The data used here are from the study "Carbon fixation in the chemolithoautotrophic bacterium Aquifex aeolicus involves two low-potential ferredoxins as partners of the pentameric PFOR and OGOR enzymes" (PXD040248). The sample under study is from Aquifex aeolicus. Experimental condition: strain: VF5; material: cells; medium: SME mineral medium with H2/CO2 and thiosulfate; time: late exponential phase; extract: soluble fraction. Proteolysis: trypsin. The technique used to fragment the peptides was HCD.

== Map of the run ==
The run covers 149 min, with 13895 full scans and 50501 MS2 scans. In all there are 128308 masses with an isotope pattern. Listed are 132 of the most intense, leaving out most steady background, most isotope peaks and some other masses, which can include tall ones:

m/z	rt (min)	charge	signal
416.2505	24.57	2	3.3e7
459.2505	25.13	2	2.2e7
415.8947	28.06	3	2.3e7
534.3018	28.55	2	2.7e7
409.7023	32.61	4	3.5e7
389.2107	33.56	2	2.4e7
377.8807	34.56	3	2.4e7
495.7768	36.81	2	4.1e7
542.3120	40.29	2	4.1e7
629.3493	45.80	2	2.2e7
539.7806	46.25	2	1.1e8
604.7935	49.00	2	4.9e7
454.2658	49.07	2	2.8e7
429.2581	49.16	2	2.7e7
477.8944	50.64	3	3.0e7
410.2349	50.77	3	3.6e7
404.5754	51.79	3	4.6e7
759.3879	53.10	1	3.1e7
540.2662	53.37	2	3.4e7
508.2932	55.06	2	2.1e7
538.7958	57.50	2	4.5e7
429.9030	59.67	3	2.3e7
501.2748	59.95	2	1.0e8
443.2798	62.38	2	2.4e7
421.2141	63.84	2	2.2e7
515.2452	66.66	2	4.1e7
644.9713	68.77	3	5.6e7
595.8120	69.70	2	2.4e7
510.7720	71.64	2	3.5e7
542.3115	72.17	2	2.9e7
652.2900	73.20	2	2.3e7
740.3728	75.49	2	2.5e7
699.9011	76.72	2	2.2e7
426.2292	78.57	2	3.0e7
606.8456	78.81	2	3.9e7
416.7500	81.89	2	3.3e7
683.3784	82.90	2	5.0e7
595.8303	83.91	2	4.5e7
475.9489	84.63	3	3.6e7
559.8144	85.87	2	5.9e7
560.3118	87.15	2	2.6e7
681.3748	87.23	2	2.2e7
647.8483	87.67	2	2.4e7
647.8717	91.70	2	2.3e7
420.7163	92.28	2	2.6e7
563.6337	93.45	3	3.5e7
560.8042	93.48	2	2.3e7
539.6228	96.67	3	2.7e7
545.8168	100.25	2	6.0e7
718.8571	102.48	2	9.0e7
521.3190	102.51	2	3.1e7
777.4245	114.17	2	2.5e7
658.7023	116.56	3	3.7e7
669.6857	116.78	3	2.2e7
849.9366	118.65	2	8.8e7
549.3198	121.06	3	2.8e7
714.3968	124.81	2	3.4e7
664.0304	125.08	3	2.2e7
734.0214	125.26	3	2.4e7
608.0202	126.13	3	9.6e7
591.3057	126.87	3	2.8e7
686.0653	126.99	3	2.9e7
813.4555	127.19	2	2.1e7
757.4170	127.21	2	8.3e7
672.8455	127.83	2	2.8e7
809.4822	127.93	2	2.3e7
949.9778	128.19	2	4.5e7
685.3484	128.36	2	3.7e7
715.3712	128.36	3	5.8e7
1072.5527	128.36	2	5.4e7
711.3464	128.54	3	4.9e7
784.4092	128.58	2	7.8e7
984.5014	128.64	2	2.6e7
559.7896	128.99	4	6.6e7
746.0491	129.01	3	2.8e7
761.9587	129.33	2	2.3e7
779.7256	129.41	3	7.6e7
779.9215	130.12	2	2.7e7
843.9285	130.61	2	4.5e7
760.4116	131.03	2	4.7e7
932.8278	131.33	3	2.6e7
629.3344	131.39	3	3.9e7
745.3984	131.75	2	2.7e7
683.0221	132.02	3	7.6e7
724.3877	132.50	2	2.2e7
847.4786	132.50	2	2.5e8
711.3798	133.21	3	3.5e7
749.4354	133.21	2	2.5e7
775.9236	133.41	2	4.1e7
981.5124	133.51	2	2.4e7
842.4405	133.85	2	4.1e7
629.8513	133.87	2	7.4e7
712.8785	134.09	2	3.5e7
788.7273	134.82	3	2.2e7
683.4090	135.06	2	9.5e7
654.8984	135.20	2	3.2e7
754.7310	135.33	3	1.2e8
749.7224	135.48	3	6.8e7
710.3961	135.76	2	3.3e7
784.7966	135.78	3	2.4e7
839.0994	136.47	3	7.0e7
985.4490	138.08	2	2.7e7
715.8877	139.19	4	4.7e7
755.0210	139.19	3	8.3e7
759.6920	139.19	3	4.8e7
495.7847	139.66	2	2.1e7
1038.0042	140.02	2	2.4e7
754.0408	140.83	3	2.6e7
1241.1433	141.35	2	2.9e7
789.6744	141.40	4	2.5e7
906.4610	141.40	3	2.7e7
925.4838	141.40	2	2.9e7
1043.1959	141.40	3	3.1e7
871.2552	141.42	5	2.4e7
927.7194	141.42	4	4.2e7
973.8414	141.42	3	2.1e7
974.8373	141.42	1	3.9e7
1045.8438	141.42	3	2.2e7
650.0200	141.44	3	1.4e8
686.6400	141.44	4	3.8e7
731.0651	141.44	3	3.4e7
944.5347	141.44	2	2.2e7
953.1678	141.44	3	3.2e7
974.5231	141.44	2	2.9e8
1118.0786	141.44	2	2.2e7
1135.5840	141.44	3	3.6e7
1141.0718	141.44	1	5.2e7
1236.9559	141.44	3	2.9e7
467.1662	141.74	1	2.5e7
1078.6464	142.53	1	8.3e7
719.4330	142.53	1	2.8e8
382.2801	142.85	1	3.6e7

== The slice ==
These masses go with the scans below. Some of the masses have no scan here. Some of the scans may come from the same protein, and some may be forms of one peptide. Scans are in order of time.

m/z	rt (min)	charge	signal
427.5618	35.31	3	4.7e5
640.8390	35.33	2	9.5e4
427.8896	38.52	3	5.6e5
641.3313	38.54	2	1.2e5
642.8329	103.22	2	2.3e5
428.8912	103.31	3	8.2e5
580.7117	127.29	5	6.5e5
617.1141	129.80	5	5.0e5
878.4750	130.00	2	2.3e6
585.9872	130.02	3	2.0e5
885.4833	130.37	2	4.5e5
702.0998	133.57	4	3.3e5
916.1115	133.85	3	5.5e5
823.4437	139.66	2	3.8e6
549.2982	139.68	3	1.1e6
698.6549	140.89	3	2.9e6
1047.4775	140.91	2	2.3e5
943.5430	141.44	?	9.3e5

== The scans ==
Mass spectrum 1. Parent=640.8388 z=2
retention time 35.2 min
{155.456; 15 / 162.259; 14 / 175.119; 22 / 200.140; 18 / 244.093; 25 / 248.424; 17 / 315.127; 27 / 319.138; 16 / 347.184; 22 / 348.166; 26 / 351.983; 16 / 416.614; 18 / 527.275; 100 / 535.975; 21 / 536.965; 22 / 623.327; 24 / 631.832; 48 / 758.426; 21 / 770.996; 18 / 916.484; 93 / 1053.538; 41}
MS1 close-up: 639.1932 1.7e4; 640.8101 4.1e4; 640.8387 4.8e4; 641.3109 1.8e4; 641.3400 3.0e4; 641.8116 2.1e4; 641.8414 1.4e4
Proposed peptide: QVHGTINGIGER (prob. 0.90)
Explained peaks:
* 175.119 = y1
* 916.484 = y9
* 1053.538 = y10
* 527.275 = y10++
* 347.184 = b3-H2O
* 348.166 = b3-NH3
* 200.140 = a2
* 631.832 = parent-H2O++

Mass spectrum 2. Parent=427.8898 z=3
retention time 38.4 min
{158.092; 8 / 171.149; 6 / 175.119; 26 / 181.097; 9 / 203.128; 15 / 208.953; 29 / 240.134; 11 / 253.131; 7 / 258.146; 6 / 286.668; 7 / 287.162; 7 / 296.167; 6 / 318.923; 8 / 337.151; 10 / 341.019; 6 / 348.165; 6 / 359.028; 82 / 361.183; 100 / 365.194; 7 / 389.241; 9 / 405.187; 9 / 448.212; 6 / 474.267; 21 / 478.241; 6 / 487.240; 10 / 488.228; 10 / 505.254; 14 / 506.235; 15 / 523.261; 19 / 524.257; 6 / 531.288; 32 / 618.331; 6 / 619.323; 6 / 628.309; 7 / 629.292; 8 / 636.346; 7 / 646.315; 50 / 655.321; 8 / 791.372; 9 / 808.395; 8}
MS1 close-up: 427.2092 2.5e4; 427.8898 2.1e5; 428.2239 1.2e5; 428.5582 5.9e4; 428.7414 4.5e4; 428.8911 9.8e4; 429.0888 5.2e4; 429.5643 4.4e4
Proposed peptide: QVHGTIN[Deamidated]GIGER (prob. 0.99)
Explained peaks:
* 175.119 = y1
* 361.183 = y3
* 181.097 = y3++
* 474.267 = y4
* 531.288 = y5
* 646.315 = y6
* 365.194 = b3
* 523.261 = b5
* 636.346 = b6
* 808.395 = b8
* 158.092 = y1-NH3
* 628.309 = y6-H2O
* 629.292 = y6-NH3
* 348.165 = b3-NH3
* 405.187 = b4-NH3
* 505.254 = b5-H2O
* 506.235 = b5-NH3
* 253.131 = b5-H2O++
* 618.331 = b6-H2O
* 619.323 = b6-NH3
* 791.372 = b8-NH3

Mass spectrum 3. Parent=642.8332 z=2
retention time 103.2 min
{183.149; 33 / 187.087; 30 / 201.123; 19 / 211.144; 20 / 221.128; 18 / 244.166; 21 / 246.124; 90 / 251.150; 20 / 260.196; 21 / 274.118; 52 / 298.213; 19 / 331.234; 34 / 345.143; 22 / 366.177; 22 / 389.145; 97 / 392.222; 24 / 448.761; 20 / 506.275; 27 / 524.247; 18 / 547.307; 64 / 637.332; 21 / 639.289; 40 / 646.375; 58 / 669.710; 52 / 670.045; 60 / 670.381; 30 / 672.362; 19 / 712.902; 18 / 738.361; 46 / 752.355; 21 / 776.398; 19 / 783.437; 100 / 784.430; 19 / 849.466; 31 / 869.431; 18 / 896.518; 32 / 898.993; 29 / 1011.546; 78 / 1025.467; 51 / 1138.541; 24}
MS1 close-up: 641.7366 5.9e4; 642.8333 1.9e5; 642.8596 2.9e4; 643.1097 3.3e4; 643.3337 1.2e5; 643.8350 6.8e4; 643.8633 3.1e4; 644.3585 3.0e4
Proposed peptide: SWDLHVTDALK (prob. 0.99)
Explained peaks:
* 260.196 = y2
* 331.234 = y3
* 547.307 = y5
* 646.375 = y6
* 783.437 = y7
* 392.222 = y7++
* 896.518 = y8
* 448.761 = y8++
* 1011.546 = y9
* 506.275 = y9++
* 274.118 = b2
* 389.145 = b3
* 639.289 = b5
* 738.361 = b6
* 1025.467 = b9
* 1138.541 = b10
* 246.124 = a2
* 201.123 = int. VT
* 251.150 = int. LH
* 366.177 = int. DLH

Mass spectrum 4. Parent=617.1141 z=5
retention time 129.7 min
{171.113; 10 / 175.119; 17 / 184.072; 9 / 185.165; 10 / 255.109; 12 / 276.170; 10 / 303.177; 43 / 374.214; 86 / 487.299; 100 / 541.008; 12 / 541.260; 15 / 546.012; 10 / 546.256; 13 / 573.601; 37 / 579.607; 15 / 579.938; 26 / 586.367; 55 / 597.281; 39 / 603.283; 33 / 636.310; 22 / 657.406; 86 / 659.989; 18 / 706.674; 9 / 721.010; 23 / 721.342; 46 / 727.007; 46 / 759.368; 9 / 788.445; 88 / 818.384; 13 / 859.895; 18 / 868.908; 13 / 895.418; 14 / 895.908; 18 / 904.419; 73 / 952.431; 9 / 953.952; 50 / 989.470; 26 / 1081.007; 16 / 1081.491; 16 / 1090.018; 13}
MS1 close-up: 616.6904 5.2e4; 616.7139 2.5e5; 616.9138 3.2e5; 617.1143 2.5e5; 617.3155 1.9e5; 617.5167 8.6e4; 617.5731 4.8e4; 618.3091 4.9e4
Proposed peptide: FKDANVGIHAHNDSETAVANSLMAVLAGAR as its M+2 isotope (prob. 0.90)
Explained peaks:
* 175.119 = y1
* 303.177 = y3
* 374.214 = y4
* 487.299 = y5
* 586.367 = y6
* 657.406 = y7
* 788.445 = y8
* 276.170 = b2
* 818.384 = b15++
* 868.908 = b16++
* 579.607 = b16+++
* 904.419 = b17++
* 603.283 = b17+++
* 953.952 = b18++
* 636.310 = b18+++
* 989.470 = b19++
* 659.989 = b19+++
* 1090.018 = b21++
* 727.007 = b21+++
* 859.895 = b16-H2O++
* 895.418 = b17-H2O++
* 895.908 = b17-NH3++
* 1081.007 = b21-H2O++
* 1081.491 = b21-NH3++
* 171.113 = int. GI
* 579.938 = b16+++ isotope

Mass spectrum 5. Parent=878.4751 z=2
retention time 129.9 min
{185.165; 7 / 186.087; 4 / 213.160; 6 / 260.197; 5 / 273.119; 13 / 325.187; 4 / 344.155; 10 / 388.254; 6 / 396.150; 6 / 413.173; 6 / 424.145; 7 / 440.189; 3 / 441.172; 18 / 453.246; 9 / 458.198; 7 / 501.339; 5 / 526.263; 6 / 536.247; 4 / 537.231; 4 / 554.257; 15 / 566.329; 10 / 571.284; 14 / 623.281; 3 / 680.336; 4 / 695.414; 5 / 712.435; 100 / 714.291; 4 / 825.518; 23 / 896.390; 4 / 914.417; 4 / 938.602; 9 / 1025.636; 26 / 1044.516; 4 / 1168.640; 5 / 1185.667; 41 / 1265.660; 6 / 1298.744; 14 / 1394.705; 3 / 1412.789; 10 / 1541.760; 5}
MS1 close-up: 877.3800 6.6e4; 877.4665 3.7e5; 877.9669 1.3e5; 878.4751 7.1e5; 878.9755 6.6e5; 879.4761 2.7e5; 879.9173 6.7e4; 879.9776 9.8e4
Proposed peptide: TGNANLC[Carbamidomethyl]SIIPNLQLK (prob. 0.99)
Explained peaks:
* 260.197 = y2
* 388.254 = y3
* 501.339 = y4
* 712.435 = y6
* 825.518 = y7
* 938.602 = y8
* 1025.636 = y9
* 1185.667 = y10
* 1298.744 = y11
* 1412.789 = y12
* 273.119 = b3
* 344.155 = b4
* 458.198 = b5
* 571.284 = b6
* 1044.516 = b10
* 695.414 = y6-NH3
* 1168.640 = y10-NH3
* 440.189 = b5-H2O
* 441.172 = b5-NH3
* 554.257 = b6-NH3
* 714.291 = b7-NH3
* 186.087 = int. NA
* 325.187 = int. IPN
* 453.246 = int. PNLQ
* 566.329 = int. PNLQL

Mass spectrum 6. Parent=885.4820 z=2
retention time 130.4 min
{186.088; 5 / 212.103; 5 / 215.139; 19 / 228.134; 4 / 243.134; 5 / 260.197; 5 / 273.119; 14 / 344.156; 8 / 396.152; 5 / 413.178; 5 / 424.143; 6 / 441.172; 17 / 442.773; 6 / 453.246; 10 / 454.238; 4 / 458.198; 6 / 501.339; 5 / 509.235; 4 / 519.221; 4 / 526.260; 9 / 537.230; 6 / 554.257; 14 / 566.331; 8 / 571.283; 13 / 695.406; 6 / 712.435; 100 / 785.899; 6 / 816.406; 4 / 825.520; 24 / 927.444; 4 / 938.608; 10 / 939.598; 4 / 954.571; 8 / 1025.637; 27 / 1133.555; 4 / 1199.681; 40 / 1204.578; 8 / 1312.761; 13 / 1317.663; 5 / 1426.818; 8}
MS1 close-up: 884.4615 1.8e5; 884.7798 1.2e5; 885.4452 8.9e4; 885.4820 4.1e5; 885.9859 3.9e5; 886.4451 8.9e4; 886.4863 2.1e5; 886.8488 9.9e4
Relative to scan 5, this peptide measures about 14.01 Da heavier. Shared peaks include scan 5's b5, b6, y2, y4, y6, y7, y8 and y9. Shifted by that mass: that scan's y10 to 1199.681, y11 to 1312.761, y12 to 1426.818.
Proposed peptide: TGNANLC[Propionamide]SIIPNLQLK (prob. 0.90)
Explained peaks:
* 260.197 = y2
* 501.339 = y4
* 712.435 = y6
* 825.520 = y7
* 938.608 = y8
* 1025.637 = y9
* 1199.681 = y10
* 1312.761 = y11
* 1426.818 = y12
* 273.119 = b3
* 344.156 = b4
* 458.198 = b5
* 571.283 = b6
* 695.406 = y6-NH3
* 441.172 = b5-NH3
* 554.257 = b6-NH3
* 186.088 = int. NA
* 212.103 = int. PN
* 228.134 = int. NL
* 453.246 = int. PNLQ
* 566.331 = int. PNLQL

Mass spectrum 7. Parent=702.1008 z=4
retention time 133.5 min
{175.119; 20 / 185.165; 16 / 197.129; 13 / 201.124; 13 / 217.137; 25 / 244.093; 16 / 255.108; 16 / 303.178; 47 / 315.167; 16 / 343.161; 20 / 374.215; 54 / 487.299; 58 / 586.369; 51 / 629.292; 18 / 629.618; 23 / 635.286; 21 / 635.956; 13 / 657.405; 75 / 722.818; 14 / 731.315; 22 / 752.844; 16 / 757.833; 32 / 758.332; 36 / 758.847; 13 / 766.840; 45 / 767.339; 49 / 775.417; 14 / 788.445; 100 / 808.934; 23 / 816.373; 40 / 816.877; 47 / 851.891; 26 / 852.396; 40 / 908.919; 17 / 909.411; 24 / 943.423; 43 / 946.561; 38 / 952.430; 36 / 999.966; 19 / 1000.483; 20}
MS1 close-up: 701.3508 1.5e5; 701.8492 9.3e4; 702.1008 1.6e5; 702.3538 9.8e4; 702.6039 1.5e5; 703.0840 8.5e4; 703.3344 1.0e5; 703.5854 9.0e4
Proposed peptide: DANVGIHAHNDSETAVANSLMAVLAGAR as its M+1 isotope (prob. 0.90)
Explained peaks:
* 175.119 = y1
* 303.178 = y3
* 374.215 = y4
* 487.299 = y5
* 586.369 = y6
* 657.405 = y7
* 788.445 = y8
* 731.315 = b14++
* 766.840 = b15++
* 816.373 = b16++
* 851.891 = b17++
* 908.919 = b18++
* 952.430 = b19++
* 635.286 = b19+++
* 757.833 = b15-H2O++
* 758.332 = b15-NH3++
* 943.423 = b19-H2O++
* 999.966 = b20-H2O++
* 201.124 = int. SL
* 315.167 = int. NSL
* 767.339 = b15++ isotope
* 816.877 = b16++ isotope
* 852.396 = b17++ isotope

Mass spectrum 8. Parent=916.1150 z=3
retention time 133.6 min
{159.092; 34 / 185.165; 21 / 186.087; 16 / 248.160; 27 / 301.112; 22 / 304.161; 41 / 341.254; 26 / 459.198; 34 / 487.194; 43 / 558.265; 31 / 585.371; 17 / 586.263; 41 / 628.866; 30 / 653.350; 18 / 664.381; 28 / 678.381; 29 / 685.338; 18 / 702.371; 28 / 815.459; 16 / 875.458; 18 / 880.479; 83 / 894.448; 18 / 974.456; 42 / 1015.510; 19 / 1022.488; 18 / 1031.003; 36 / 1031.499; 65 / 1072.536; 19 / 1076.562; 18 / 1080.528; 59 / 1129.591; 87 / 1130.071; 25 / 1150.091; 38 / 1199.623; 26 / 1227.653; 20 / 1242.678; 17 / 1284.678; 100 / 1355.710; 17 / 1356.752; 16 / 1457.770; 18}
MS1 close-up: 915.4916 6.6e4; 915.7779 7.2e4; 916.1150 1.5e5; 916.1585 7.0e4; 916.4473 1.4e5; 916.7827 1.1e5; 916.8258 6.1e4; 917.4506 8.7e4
Proposed peptide: GGADWVVLC[Carbamidomethyl]DTNGGTLPHEIYEITK as its M+1 isotope (prob. 0.99)
Explained peaks:
* 248.160 = y2
* 653.350 = y5
* 1129.591 = y9
* 1242.678 = y10
* 1457.770 = y13
* 894.448 = y16++
* 974.456 = y17++
* 1031.003 = y18++
* 1080.528 = y19++
* 1130.071 = y20++
* 186.087 = b3
* 301.112 = b4
* 487.194 = b5
* 586.263 = b6
* 685.338 = b7
* 1015.510 = y8-NH3
* 1022.488 = y18-NH3++
* 459.198 = a5
* 558.265 = a6
* 159.092 = Imm-W
* 1031.499 = y18++ isotope

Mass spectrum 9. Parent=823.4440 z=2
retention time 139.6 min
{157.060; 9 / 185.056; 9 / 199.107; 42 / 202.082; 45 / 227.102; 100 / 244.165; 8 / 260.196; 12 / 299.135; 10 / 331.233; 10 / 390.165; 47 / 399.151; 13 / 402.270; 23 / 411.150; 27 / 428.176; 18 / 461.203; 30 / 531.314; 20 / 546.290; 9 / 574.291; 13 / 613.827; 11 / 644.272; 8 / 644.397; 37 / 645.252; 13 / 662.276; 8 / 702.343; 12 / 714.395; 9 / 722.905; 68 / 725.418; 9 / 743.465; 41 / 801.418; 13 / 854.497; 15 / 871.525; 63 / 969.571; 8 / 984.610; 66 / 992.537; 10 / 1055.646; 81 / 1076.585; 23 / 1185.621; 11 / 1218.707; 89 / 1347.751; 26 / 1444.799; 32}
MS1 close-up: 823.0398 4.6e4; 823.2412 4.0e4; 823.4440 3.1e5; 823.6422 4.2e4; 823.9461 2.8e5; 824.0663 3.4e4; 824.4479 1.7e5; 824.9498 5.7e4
Proposed peptide: SNPEYALQVLEAALK (prob. 0.99)
Explained peaks:
* 260.196 = y2
* 331.233 = y3
* 402.270 = y4
* 531.314 = y5
* 644.397 = y6
* 743.465 = y7
* 871.525 = y8
* 984.610 = y9
* 1055.646 = y10
* 1218.707 = y11
* 1347.751 = y12
* 1444.799 = y13
* 722.905 = y13++
* 202.082 = b2
* 299.135 = b3
* 428.176 = b4
* 662.276 = b6
* 854.497 = y8-NH3
* 714.395 = y13-NH3++
* 185.056 = b2-NH3
* 411.150 = b4-NH3
* 644.272 = b6-H2O
* 645.252 = b6-NH3
* 199.107 = int. PE-CO
* 227.102 = int. PE
* 390.165 = int. PEY
* 461.203 = int. PEYA
* 702.343 = int. PEYALQ

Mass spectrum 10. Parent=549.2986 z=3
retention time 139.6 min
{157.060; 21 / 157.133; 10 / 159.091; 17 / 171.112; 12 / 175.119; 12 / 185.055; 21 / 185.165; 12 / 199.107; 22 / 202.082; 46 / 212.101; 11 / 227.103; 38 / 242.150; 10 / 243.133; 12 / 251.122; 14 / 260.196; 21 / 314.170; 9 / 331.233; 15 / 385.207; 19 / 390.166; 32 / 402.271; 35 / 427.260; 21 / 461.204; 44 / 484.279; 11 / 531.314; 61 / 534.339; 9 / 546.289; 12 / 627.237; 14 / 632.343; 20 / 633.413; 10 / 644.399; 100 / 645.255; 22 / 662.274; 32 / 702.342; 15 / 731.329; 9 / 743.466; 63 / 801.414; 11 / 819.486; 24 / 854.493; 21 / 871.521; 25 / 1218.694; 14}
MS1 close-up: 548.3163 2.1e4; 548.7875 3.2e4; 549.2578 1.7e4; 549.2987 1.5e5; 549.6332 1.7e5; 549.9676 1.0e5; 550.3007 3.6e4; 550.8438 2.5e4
The same neutral mass as scan 9, in a different charge state and at about the same time. Shared peaks include that scan's b6, y2, y3, y4, y5, y6, y7 and y8.
Proposed peptide: SNPEYALQVLEAALK (prob. 0.99)
Explained peaks:
* 260.196 = y2
* 331.233 = y3
* 402.271 = y4
* 531.314 = y5
* 644.399 = y6
* 743.466 = y7
* 871.521 = y8
* 202.082 = b2
* 662.274 = b6
* 854.493 = y8-NH3
* 427.260 = y8-H2O++
* 185.055 = b2-NH3
* 645.255 = b6-NH3
* 199.107 = int. PE-CO
* 212.101 = int. NP
* 227.103 = int. PE
* 242.150 = int. LQ
* 243.133 = int. LE
* 314.170 = int. LEA
* 385.207 = int. LEAA
* 390.166 = int. PEY
* 461.204 = int. PEYA
* 702.342 = int. PEYALQ

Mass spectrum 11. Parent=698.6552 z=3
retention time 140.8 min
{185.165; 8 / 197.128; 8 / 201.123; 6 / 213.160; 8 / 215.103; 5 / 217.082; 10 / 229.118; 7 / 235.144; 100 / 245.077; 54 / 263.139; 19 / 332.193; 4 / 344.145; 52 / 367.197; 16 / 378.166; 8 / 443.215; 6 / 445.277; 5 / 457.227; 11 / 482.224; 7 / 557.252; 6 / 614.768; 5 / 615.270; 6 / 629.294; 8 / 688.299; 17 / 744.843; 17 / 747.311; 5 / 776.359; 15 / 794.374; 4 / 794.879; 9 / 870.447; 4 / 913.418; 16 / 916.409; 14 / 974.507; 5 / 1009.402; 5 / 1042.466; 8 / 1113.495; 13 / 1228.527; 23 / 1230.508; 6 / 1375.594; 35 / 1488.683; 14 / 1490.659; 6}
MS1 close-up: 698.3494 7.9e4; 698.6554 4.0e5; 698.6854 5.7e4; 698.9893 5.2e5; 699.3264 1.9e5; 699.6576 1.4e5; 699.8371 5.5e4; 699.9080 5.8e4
Proposed peptide: YVDEVIFDAEHFFDGYK (prob. 0.99)
Explained peaks:
* 367.197 = y3
* 482.224 = y4
* 629.294 = y5
* 776.359 = y6
* 913.418 = y7
* 1042.466 = y8
* 1113.495 = y9
* 557.252 = y9++
* 1228.527 = y10
* 614.768 = y10++
* 1375.594 = y11
* 688.299 = y11++
* 1488.683 = y12
* 744.843 = y12++
* 794.374 = y13++
* 916.409 = y15++
* 263.139 = b2
* 378.166 = b3
* 235.144 = a2
* 185.165 = int. VI-CO
* 201.123 = int. EV-CO
* 213.160 = int. VI
* 215.103 = int. VD
* 217.082 = int. DE-CO
* 229.118 = int. EV
* 245.077 = int. DE
* 344.145 = int. VDE
* 443.215 = int. VDEV
* 457.227 = int. DEVI
* 615.270 = y10++ isotope

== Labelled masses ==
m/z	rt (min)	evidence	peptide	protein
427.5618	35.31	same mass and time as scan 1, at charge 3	QVHGTINGIGER	cimA
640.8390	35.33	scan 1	QVHGTINGIGER	cimA
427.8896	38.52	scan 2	QVHGTIN[Deamidated]GIGER	cimA
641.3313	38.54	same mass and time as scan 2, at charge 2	QVHGTIN[Deamidated]GIGER	cimA
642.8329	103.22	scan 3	SWDLHVTDALK	cimA
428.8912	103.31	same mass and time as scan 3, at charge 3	SWDLHVTDALK	cimA
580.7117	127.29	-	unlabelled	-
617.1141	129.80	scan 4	FKDANVGIHAHNDSETAVANSLMAVLAGAR as its M+2 isotope	cimA
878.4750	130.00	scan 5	TGNANLC[Carbamidomethyl]SIIPNLQLK	cimA
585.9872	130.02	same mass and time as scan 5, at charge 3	TGNANLC[Carbamidomethyl]SIIPNLQLK	cimA
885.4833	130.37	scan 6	TGNANLC[Propionamide]SIIPNLQLK	cimA
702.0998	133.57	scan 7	DANVGIHAHNDSETAVANSLMAVLAGAR as its M+1 isotope	cimA
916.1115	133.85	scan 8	GGADWVVLC[Carbamidomethyl]DTNGGTLPHEIYEITK as its M+1 isotope	cimA
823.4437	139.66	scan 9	SNPEYALQVLEAALK	cimA
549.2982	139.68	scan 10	SNPEYALQVLEAALK	cimA
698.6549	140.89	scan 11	YVDEVIFDAEHFFDGYK	cimA
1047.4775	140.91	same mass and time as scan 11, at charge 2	YVDEVIFDAEHFFDGYK	cimA
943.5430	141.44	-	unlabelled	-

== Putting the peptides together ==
- Scans 1, 2, 3, 4, 5, 6, 7, 8, 9, 10 and 11: 8 peptides of (R)-citramalate synthase (cimA, O66682). These scans cover residues 107-117, 137-193 and 199-256 of its 528 residues.